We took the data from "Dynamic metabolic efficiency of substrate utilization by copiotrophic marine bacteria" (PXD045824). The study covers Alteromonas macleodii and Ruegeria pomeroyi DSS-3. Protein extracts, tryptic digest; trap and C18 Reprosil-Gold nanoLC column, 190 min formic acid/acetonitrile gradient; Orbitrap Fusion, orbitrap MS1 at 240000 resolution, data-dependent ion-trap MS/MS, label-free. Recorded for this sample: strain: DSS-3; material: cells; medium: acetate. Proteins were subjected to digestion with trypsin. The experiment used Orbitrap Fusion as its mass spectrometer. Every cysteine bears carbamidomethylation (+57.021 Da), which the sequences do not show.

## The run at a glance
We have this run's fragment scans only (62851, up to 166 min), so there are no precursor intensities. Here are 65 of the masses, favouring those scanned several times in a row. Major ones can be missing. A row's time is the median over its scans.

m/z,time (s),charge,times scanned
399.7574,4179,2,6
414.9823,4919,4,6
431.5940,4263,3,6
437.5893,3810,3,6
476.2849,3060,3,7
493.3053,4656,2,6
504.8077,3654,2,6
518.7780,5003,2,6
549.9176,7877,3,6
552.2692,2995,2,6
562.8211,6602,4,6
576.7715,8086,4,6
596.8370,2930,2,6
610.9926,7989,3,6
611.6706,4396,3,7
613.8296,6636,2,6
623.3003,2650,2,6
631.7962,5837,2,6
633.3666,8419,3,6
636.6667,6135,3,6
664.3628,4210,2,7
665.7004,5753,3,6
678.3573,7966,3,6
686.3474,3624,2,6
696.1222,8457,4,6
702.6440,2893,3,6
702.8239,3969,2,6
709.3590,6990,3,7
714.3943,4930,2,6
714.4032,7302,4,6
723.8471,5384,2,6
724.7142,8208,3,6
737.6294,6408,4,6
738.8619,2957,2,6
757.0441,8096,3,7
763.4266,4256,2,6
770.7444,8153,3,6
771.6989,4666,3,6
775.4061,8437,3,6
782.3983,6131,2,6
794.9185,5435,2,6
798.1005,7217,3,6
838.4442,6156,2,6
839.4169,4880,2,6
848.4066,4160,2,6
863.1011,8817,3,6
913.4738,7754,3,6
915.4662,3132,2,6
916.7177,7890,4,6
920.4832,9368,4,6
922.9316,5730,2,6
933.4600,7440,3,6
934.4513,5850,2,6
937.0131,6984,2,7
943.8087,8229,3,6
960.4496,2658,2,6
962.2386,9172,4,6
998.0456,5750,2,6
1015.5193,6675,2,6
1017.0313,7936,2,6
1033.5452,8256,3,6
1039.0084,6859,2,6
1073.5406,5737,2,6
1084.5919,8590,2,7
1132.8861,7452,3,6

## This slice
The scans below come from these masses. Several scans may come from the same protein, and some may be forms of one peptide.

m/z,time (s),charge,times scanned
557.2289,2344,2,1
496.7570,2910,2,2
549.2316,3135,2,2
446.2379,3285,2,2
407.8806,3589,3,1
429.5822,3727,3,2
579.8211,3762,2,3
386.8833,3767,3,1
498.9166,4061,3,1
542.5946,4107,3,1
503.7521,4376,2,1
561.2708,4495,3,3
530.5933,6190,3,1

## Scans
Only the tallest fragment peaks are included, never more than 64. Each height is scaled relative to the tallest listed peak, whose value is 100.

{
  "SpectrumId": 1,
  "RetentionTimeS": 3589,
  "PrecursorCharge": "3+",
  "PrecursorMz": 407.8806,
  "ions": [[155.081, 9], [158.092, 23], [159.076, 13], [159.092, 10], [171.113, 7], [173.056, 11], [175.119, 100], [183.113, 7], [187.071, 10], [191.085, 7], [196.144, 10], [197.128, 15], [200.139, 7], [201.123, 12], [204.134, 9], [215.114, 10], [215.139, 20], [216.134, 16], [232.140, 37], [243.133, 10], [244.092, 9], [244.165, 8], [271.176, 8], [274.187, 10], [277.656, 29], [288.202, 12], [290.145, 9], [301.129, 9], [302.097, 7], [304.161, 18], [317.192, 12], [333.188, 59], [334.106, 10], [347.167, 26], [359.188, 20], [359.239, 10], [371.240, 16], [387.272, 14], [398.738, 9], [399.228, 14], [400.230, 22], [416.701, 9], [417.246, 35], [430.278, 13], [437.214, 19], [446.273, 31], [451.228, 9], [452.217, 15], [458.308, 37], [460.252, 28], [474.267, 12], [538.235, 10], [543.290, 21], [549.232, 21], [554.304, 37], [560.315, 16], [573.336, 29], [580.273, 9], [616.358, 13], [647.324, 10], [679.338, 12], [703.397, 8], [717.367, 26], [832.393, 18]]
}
Plausible peptides:
1) SKSMDLNLTGR (99%)
Source protein: enoyl-CoA hydratase (SPO0147, Q5LWT8)
Ions assigned: 158.092 [y(1)-NH3]; 175.119 [y(1)]; 215.114 [y(2)-NH3]; 216.134 [b(2)]; 232.140 [y(2)]; 333.188 [y(3)]; 334.106 [int(SMD)]; 446.273 [y(4)]; 451.228 [y(8)-H2O++]; 543.290 [y(5)-NH3]; 549.232 [b(5)]; 560.315 [y(5)]

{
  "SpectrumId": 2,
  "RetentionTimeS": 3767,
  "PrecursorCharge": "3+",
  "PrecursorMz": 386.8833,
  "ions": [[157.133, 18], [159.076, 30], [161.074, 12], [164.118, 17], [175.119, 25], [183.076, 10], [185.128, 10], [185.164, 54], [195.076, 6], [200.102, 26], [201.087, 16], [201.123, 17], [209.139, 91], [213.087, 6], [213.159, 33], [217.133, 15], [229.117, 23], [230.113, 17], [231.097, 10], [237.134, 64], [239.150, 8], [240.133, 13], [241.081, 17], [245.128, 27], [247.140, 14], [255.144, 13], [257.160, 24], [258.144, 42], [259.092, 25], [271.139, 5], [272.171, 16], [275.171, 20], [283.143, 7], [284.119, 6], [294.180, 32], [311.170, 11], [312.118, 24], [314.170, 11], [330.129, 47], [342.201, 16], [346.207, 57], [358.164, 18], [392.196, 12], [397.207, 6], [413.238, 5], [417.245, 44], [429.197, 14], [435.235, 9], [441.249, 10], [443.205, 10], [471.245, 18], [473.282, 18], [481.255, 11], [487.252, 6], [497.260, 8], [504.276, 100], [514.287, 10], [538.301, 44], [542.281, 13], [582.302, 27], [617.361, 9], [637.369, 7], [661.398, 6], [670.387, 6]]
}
Plausible peptides:
1) LVEEALSAAQK (99%)
Source protein: enoyl-CoA hydratase (SPO0147, Q5LWT8)
Ions assigned: 185.164 [a(2)]; 213.159 [b(2)]; 230.113 [int(SAA)]; 257.160 [y(2)-H2O]; 258.144 [y(2)-NH3]; 271.139 [int(AAQ)]; 275.171 [y(2)]; 312.118 [int(EEA-H2O)]; 314.170 [int(EAL)]; 330.129 [int(EEA)]; 342.201 [b(3)]; 346.207 [y(3)]; 417.245 [y(4)]; 429.197 [int(VEEA)]; 471.245 [b(4)]; 487.252 [y(5)-NH3]; 504.276 [y(5)]; 514.287 [a(5)]; 542.281 [b(5)]; 617.361 [y(6)]; 670.387 [y(7)-H2O]

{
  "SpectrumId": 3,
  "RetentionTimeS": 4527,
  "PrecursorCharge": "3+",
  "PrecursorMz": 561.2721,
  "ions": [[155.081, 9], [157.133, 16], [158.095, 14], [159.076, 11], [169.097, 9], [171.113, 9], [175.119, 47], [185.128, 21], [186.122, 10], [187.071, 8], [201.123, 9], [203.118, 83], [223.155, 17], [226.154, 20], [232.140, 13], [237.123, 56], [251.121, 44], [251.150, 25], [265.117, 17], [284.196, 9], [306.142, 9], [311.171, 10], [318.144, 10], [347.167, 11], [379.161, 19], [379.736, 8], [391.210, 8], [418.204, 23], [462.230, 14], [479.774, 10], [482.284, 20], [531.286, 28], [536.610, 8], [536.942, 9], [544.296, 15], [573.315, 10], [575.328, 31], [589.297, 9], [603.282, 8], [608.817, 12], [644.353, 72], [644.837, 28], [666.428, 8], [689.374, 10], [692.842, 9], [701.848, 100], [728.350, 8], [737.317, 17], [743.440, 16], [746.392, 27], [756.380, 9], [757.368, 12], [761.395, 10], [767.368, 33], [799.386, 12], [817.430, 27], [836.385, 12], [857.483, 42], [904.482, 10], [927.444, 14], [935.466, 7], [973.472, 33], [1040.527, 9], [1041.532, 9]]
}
Plausible peptides:
1) FMDAEEAERAGLVSR selected as M+1 (99%)
Source protein: enoyl-CoA hydratase (SPO0147, Q5LWT8)
Ions assigned: 158.095 [y(1)-NH3]; 175.119 [y(1)]; 251.121 [a(2)]; 379.736 [y(7)++]; 479.774 [y(9)++]; 544.296 [y(10)++]; 608.817 [y(11)++]; 692.842 [y(13)-H2O++]; 701.848 [y(13)++]; 767.368 [y(14)++]

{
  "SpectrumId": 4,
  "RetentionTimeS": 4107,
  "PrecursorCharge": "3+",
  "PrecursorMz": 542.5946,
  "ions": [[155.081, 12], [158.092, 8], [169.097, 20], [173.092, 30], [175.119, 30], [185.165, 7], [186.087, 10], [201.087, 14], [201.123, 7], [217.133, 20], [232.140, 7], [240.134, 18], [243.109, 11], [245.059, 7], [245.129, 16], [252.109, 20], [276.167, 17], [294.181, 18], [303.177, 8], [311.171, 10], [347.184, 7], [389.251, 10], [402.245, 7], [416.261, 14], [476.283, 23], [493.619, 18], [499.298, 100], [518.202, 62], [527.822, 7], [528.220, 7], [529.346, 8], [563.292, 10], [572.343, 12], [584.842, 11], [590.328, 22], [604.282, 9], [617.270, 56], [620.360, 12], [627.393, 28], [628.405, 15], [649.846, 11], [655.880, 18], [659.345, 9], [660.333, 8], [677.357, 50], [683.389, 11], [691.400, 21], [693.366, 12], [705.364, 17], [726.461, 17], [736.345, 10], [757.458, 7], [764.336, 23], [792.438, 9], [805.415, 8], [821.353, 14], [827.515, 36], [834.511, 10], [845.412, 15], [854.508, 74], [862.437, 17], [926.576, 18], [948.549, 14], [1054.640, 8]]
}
Plausible peptides:
1) MRDDVFGQSNSLTR (99%)
Source protein: Tetratricopeptide repeat protein 38 (SPO2887, Q5LPG1)
Ions assigned: 158.092 [y(1)-NH3]; 175.119 [y(1)]; 276.167 [y(2)]; 389.251 [y(3)]; 476.283 [y(4)]; 518.202 [b(4)]; 590.328 [y(5)]; 617.270 [b(5)]; 659.345 [y(6)-H2O]; 660.333 [y(6)-NH3]; 677.357 [y(6)]; 736.345 [a(6)]; 764.336 [b(6)]; 805.415 [y(7)]; 821.353 [b(7)]; 845.412 [y(8)-NH3]; 862.437 [y(8)]

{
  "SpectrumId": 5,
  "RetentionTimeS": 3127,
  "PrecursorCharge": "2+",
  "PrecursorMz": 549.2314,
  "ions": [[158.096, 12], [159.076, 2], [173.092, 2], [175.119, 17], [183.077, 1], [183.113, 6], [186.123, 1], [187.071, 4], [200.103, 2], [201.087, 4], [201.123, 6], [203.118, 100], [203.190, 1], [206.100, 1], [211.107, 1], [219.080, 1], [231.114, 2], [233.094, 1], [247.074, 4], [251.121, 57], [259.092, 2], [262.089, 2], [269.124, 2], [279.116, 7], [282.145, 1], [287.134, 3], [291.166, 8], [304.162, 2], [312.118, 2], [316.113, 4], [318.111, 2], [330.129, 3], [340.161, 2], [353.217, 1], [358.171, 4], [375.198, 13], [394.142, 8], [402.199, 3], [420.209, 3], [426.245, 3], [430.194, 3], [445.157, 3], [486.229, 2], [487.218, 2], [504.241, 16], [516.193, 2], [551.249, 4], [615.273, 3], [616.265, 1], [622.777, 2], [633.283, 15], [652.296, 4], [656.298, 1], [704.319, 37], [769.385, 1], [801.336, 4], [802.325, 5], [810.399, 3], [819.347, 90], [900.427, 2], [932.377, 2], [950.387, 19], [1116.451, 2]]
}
Plausible peptides:
1) FMDAEEAER (99%)
Source protein: enoyl-CoA hydratase (SPO0147, Q5LWT8)
Ions assigned: 159.076 [int(DA-CO)]; 173.092 [int(AE-CO)]; 175.119 [y(1)]; 183.077 [int(AE-H2O)]; 187.071 [int(DA)]; 201.087 [int(AE)]; 219.080 [int(MD-CO)]; 247.074 [int(MD)]; 251.121 [a(2)]; 259.092 [int(EE)]; 279.116 [b(2)]; 287.134 [y(2)-NH3]; 304.162 [y(2)]; 312.118 [int(AEE-H2O)]; 316.113 [int(DAE)]; 318.111 [int(MDA)]; 330.129 [int(AEE)]; 358.171 [y(3)-NH3]; 375.198 [y(3)]; 394.142 [b(3)]; 445.157 [int(DAEE)]; 486.229 [y(4)-H2O]; 487.218 [y(4)-NH3]; 504.241 [y(4)]; 615.273 [y(5)-H2O]; 633.283 [y(5)]; 704.319 [y(6)]; 801.336 [y(7)-H2O]; 802.325 [y(7)-NH3]; 819.347 [y(7)]; 932.377 [y(8)-H2O]; 950.387 [y(8)]
Further peaks fit a co-eluting peptide: EVAVKGEDYTMESGK, charge 3, m/z 548.26; its peaks: 291.166 [y(3)]; 420.209 [y(4)]; 551.249 [y(5)]; 652.296 [y(6)]; 1116.451 [y(10)]

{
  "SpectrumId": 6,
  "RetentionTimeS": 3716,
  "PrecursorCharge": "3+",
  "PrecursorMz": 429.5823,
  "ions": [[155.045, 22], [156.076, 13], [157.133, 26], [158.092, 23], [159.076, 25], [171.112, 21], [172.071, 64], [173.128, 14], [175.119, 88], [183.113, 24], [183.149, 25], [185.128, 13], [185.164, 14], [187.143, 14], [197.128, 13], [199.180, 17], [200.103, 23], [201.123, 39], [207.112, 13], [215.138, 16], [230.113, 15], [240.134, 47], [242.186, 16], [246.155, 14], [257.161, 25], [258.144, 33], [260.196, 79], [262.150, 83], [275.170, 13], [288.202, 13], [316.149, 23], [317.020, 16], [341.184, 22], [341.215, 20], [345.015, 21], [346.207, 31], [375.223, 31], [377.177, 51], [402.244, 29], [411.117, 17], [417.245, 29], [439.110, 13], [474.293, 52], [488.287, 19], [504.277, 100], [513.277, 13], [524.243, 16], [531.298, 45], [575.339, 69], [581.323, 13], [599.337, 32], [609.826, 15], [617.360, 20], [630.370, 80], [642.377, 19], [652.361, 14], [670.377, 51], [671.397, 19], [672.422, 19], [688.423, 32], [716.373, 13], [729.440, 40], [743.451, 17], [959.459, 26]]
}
Relative to scan 2, this peptide measures about 128.10 Da heavier. The peaks in common include that scan's y(2), y(3), y(4), y(5) and y(6). Moved by the same mass: scan 2's b(4) to 599.337 (b(5) here), b(5) to 670.377 (b(6) here).
Plausible peptides:
1) KLVEEALSAAQK (99%)
Source protein: enoyl-CoA hydratase (SPO0147, Q5LWT8)
Ions assigned: 242.186 [b(2)]; 257.161 [y(2)-H2O]; 258.144 [y(2)-NH3]; 275.170 [y(2)]; 346.207 [y(3)]; 417.245 [y(4)]; 504.277 [y(5)]; 581.323 [b(5)-H2O]; 599.337 [b(5)]; 617.360 [y(6)]; 642.377 [a(6)]; 652.361 [b(6)-H2O]; 670.377 [b(6)]

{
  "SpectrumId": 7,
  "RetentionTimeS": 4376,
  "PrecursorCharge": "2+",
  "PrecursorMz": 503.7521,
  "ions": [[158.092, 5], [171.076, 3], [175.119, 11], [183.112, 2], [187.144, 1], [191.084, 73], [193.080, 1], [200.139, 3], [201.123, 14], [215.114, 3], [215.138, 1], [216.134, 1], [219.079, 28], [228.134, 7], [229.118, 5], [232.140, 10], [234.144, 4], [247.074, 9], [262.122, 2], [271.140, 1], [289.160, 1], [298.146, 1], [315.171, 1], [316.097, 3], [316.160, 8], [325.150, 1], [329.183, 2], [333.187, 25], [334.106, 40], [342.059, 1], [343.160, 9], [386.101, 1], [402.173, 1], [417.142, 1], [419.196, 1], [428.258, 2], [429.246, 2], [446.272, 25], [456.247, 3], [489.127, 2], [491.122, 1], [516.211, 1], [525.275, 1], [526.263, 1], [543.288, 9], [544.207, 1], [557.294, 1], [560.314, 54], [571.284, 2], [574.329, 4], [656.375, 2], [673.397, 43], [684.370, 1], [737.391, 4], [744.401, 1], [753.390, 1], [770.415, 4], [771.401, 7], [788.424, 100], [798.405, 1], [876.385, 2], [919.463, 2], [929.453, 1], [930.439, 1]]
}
Against scan 1, this peptide measures about 215.13 Da lighter. The peaks in common include that scan's y(1), y(2), y(3), y(4) and y(5). Shifted by that mass: that scan's b(5) to 334.106 (b(3) here).
Plausible peptides:
1) SMDLNLTGR (99%)
Source protein: enoyl-CoA hydratase (SPO0147, Q5LWT8)
Ions assigned: 158.092 [y(1)-NH3]; 175.119 [y(1)]; 187.144 [int(LT-CO)]; 191.084 [a(2)]; 200.139 [int(LN-CO)]; 201.123 [int(DL-CO)]; 215.114 [y(2)-NH3]; 215.138 [int(LT)]; 219.079 [b(2)]; 228.134 [int(LN)]; 229.118 [int(DL)]; 232.140 [y(2)]; 247.074 [int(MD)]; 316.097 [b(3)-H2O]; 316.160 [y(3)-NH3]; 329.183 [int(NLT)]; 333.187 [y(3)]; 334.106 [b(3)]; 343.160 [int(DLN)]; 428.258 [y(4)-H2O]; 429.246 [y(4)-NH3]; 446.272 [y(4)]; 456.247 [int(DLNL)]; 543.288 [y(5)-NH3]; 544.207 [b(5)-NH3]; 560.314 [y(5)]; 656.375 [y(6)-NH3]; 673.397 [y(6)]; 770.415 [y(7)-H2O]; 771.401 [y(7)-NH3]; 788.424 [y(7)]; 919.463 [y(8)]

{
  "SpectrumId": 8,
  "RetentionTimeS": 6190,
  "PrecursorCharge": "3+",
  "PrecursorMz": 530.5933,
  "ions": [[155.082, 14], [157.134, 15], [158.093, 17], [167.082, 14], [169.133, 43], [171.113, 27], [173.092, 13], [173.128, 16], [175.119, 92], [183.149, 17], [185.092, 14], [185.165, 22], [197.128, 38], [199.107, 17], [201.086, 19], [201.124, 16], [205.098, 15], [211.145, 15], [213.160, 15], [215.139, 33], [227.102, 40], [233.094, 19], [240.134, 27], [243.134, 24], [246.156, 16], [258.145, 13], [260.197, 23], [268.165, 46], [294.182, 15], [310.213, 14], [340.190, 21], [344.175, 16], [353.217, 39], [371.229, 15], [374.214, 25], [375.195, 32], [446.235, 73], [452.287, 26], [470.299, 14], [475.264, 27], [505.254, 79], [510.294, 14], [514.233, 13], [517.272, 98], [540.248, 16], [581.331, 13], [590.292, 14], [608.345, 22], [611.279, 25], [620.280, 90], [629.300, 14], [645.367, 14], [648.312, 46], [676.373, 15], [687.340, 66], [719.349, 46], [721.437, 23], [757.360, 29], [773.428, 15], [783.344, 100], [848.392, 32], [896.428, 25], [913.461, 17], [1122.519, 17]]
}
Plausible peptides:
1) EMTPVAIEAMAAAER (99%)
Source protein: Tetratricopeptide repeat protein 38 (SPO2887, Q5LPG1)
Ions assigned: 158.093 [y(1)-NH3]; 175.119 [y(1)]; 233.094 [a(2)]; 268.165 [int(PVA)]; 375.195 [y(3)]; 446.235 [y(4)]; 510.294 [int(PVAIE)]; 517.272 [y(5)]; 540.248 [b(5)-H2O]; 581.331 [int(PVAIEA)]; 611.279 [b(6)-H2O]; 629.300 [b(6)]; 648.312 [y(6)]; 719.349 [y(7)]; 848.392 [y(8)]
Further peaks fit a co-eluting peptide: LGVTVPEIYDMQAR, charge 3, m/z 531.28; its peaks: 171.113 [b(2)]; 246.156 [y(2)]; 371.229 [b(4)]; 374.214 [y(3)]; 470.299 [b(5)]; 505.254 [y(4)]; 620.280 [y(5)]; 783.344 [y(6)]; 896.428 [y(7)]; 1122.519 [y(9)]

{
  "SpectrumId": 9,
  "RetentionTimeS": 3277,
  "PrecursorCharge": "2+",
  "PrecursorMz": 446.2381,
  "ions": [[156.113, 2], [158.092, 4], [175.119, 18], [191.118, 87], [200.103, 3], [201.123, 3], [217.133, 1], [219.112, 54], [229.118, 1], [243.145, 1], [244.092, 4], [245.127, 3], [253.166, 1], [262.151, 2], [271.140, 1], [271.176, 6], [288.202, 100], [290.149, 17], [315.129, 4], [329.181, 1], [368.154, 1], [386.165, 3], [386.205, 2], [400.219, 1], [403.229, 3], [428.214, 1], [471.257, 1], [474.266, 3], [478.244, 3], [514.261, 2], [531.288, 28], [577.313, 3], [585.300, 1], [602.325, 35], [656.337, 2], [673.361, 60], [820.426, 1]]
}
Plausible peptides:
1) AFAAGADIR (99%)
Source protein: enoyl-CoA hydratase (SPO0147, Q5LWT8)
Ions assigned: 158.092 [y(1)-NH3]; 175.119 [y(1)]; 191.118 [a(2)]; 200.103 [int(AAG)]; 201.123 [int(DI-CO)]; 219.112 [b(2)]; 229.118 [int(DI)]; 244.092 [int(GAD)]; 262.151 [a(3)]; 271.140 [int(AAGA)]; 271.176 [y(2)-NH3]; 288.202 [y(2)]; 290.149 [b(3)]; 315.129 [int(AGAD)]; 386.205 [y(3)-NH3]; 403.229 [y(3)]; 474.266 [y(4)]; 514.261 [y(5)-NH3]; 531.288 [y(5)]; 585.300 [y(6)-NH3]; 602.325 [y(6)]; 656.337 [y(7)-NH3]; 673.361 [y(7)]; 820.426 [y(8)]

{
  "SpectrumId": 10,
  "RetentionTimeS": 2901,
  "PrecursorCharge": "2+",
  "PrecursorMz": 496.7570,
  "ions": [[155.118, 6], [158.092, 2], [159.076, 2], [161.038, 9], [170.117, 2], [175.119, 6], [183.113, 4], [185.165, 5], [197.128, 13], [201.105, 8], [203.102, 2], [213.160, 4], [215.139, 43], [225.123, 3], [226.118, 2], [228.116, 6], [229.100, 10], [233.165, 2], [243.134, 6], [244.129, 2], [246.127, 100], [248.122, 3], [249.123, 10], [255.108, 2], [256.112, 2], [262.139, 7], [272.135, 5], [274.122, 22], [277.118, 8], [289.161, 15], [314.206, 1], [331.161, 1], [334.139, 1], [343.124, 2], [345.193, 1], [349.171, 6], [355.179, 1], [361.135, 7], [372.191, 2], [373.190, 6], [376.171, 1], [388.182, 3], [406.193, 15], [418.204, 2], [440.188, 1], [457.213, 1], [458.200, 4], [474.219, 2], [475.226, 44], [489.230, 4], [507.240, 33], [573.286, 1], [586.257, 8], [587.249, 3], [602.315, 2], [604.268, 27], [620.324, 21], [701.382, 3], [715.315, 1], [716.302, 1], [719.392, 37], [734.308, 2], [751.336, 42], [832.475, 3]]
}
Plausible peptides:
1) CIVITGSDK (99%)
Source protein: enoyl-CoA hydratase (SPO0147, Q5LWT8)
Ions assigned: 159.076 [int(TG)]; 185.165 [int(IV-CO)]; 197.128 [int(IT-H2O)]; 213.160 [int(IV)]; 215.139 [int(IT)]; 244.129 [y(2)-H2O]; 246.127 [a(2)]; 256.112 [b(2)-H2O]; 262.139 [y(2)]; 274.122 [b(2)]; 314.206 [int(VIT)]; 331.161 [y(3)-H2O]; 345.193 [a(3)]; 349.171 [y(3)]; 355.179 [b(3)-H2O]; 361.135 [int(TGSD)]; 373.190 [b(3)]; 388.182 [y(4)-H2O]; 406.193 [y(4)]; 489.230 [y(5)-H2O]; 507.240 [y(5)]; 602.315 [y(6)-H2O]; 620.324 [y(6)]; 701.382 [y(7)-H2O]; 719.392 [y(7)]; 832.475 [y(8)]
Further peaks fit a co-eluting peptide: EIFEGENR, charge 2, m/z 497.23; its peaks: 175.119 [y(1)]; 243.134 [b(2)]; 289.161 [y(2)]; 418.204 [y(3)]; 475.226 [y(4)]; 604.268 [y(5)]; 751.336 [y(6)]

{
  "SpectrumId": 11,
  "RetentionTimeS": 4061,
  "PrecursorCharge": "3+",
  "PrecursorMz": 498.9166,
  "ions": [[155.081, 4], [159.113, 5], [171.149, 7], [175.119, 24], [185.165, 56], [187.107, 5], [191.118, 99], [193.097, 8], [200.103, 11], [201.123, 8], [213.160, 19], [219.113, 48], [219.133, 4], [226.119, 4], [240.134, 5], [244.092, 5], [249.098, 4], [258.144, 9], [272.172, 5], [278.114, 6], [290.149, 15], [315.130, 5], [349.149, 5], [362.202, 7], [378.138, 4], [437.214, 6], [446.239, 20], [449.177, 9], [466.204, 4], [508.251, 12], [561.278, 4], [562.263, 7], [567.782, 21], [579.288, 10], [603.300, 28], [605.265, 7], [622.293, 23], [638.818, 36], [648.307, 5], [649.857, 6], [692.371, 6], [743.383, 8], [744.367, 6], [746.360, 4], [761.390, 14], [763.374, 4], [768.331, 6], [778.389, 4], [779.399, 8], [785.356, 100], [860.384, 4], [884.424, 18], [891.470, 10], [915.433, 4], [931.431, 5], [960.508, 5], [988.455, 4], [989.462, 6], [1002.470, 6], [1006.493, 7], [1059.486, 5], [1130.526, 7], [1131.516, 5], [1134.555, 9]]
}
Relative to scan 9, the neutral mass is about 603.27 Da heavier. Recurring here: scan 9's b(2) and b(3). Shifted by that mass: that scan's y(1) to 778.389 (y(6) here), y(2) to 891.470 (y(7) here), y(3) to 1006.493 (y(8) here), y(5) to 1134.555 (y(10) here).
Plausible peptides:
1) AFAAGADIREMSQK (99%)
Source protein: enoyl-CoA hydratase (SPO0147, Q5LWT8)
Ions assigned: 191.118 [a(2)]; 200.103 [int(AAG)]; 219.113 [b(2)]; 244.092 [int(GAD)]; 258.144 [y(2)-NH3]; 290.149 [b(3)]; 315.130 [int(AGAD)]; 362.202 [y(3)]; 446.239 [y(7)++]; 567.782 [y(10)++]; 603.300 [y(11)++]; 605.265 [y(5)-NH3]; 638.818 [y(12)++]; 778.389 [y(6)]; 891.470 [y(7)]; 989.462 [y(8)-NH3]; 1006.493 [y(8)]; 1134.555 [y(10)]
Further peaks fit a co-eluting peptide: IVYNAFDR, charge 2, m/z 499.26; its peaks: 175.119 [y(1)]; 213.160 [b(2)]; 437.214 [y(3)]; 508.251 [y(4)]; 622.293 [y(5)]; 785.356 [y(6)]; 884.424 [y(7)]

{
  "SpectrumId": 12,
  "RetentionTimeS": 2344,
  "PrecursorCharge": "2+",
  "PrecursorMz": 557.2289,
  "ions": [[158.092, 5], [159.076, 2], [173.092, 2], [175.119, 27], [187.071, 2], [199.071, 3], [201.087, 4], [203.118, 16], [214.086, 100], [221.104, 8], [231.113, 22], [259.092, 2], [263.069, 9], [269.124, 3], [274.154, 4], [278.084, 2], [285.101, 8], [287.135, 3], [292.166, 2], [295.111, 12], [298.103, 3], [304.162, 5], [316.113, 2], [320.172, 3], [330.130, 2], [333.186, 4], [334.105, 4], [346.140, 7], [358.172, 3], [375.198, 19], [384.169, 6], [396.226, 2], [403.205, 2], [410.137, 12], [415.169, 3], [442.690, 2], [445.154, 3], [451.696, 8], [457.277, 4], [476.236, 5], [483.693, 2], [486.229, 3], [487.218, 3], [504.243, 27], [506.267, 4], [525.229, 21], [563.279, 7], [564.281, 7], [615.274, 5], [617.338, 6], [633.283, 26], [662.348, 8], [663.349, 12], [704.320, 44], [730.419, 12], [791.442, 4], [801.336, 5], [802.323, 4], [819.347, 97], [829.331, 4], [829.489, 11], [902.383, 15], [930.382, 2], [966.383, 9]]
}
Against scan 5, this peptide measures about 15.99 Da heavier. Shared peaks include scan 5's y(1), y(2), y(3), y(4), y(5), y(6) and y(7). Shifted by that mass: scan 5's b(2) to 295.111, b(3) to 410.137, y(8) to 966.383.
Plausible peptides:
1) FM[Oxidation]DAEEAER (99%)
Source protein: enoyl-CoA hydratase (SPO0147, Q5LWT8)
Ions assigned: 158.092 [y(1)-NH3]; 159.076 [int(DA-CO)]; 173.092 [int(AE-CO)]; 175.119 [y(1)]; 187.071 [int(DA)]; 201.087 [int(AE)]; 231.113 [b(2)-CH4SO]; 259.092 [int(EE)]; 263.069 [int(M[Oxidation]D)]; 287.135 [y(2)-NH3]; 295.111 [b(2)]; 298.103 [int(DAE-H2O)]; 304.162 [y(2)]; 316.113 [int(DAE)]; 330.130 [int(AEE)]; 334.105 [int(M[Oxidation]DA)]; 346.140 [b(3)-CH4SO]; 358.172 [y(3)-NH3]; 375.198 [y(3)]; 410.137 [b(3)]; 445.154 [int(DAEE)]; 451.696 [y(8)-CH4SO++]; 483.693 [y(8)++]; 486.229 [y(4)-H2O]; 487.218 [y(4)-NH3]; 504.243 [y(4)]; 525.229 [precursor-CH4SO++]; 615.274 [y(5)-H2O]; 633.283 [y(5)]; 704.320 [y(6)]; 801.336 [y(7)-H2O]; 802.323 [y(7)-NH3]; 819.347 [y(7)]; 902.383 [y(8)-CH4SO]; 966.383 [y(8)]

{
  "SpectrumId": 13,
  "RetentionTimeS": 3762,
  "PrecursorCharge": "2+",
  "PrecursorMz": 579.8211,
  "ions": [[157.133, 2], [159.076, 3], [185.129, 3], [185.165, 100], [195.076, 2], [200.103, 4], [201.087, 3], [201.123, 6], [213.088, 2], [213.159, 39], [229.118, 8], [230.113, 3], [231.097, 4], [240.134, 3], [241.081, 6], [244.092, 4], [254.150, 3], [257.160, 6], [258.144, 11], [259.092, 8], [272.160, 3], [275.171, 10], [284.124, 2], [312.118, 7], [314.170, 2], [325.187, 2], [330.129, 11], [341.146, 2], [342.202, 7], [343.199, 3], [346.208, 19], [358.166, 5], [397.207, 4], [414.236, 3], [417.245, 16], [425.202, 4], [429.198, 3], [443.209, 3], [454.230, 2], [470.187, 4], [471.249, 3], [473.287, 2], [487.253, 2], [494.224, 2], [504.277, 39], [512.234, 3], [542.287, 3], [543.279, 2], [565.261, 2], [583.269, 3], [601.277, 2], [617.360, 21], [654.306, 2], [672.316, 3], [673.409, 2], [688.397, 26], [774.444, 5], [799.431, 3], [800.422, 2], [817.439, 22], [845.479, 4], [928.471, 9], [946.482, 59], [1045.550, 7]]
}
Same neutral mass as scan 2, at another charge and at about the same time. The peaks in common include scan 2's b(2), b(3), b(4), y(2), y(3), y(4), y(5) and y(6).
Plausible peptides:
1) LVEEALSAAQK (99%)
Source protein: enoyl-CoA hydratase (SPO0147, Q5LWT8)
Ions assigned: 157.133 [int(AL-CO)]; 159.076 [int(SA)]; 185.129 [int(AL)]; 185.165 [a(2)]; 200.103 [int(AQ)]; 201.087 [int(EA)]; 201.123 [int(LS)]; 213.159 [b(2)]; 229.118 [int(VE)]; 230.113 [int(SAA)]; 231.097 [int(EE-CO)]; 241.081 [int(EE-H2O)]; 254.150 [int(ALS-H2O)]; 257.160 [y(2)-H2O]; 258.144 [y(2)-NH3]; 259.092 [int(EE)]; 272.160 [int(ALS)]; 275.171 [y(2)]; 312.118 [int(EEA-H2O)]; 314.170 [int(EAL)]; 330.129 [int(EEA)]; 342.202 [b(3)]; 343.199 [int(ALSA)]; 346.208 [y(3)]; 417.245 [y(4)]; 429.198 [int(VEEA)]; 471.249 [b(4)]; 487.253 [y(5)-NH3]; 504.277 [y(5)]; 617.360 [y(6)]; 688.397 [y(7)]; 799.431 [y(8)-H2O]; 817.439 [y(8)]; 928.471 [y(9)-H2O]; 946.482 [y(9)]; 1045.550 [y(10)]

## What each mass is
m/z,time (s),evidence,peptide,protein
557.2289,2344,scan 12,FM[Oxidation]DAEEAER,enoyl-CoA hydratase (Q5LWT8)
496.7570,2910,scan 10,CIVITGSDK,enoyl-CoA hydratase (Q5LWT8)
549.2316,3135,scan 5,FMDAEEAER,enoyl-CoA hydratase (Q5LWT8)
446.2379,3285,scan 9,AFAAGADIR,enoyl-CoA hydratase (Q5LWT8)
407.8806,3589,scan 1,SKSMDLNLTGR,enoyl-CoA hydratase (Q5LWT8)
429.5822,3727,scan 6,KLVEEALSAAQK,enoyl-CoA hydratase (Q5LWT8)
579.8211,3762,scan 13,LVEEALSAAQK,enoyl-CoA hydratase (Q5LWT8)
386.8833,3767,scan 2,LVEEALSAAQK,enoyl-CoA hydratase (Q5LWT8)
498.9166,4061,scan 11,AFAAGADIREMSQK,enoyl-CoA hydratase (Q5LWT8)
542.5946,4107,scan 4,MRDDVFGQSNSLTR,Tetratricopeptide repeat protein 38 (Q5LPG1)
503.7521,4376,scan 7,SMDLNLTGR,enoyl-CoA hydratase (Q5LWT8)
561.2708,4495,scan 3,FMDAEEAERAGLVSR selected as M+1,enoyl-CoA hydratase (Q5LWT8)
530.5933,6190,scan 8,EMTPVAIEAMAAAER,Tetratricopeptide repeat protein 38 (Q5LPG1)

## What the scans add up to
- Scans 1, 2, 3, 5, 6, 7, 9, 10, 11, 12 and 13: 9 peptides of enoyl-CoA hydratase (SPO0147, Q5LWT8). These scans cover residues 51-73, 154-179 and 185-196 of its 258 residues.
- Scans 4 and 8: 2 peptides of Tetratricopeptide repeat protein 38 (SPO2887, Q5LPG1). These scans cover residues 1-14 and 67-81 of its 456 residues.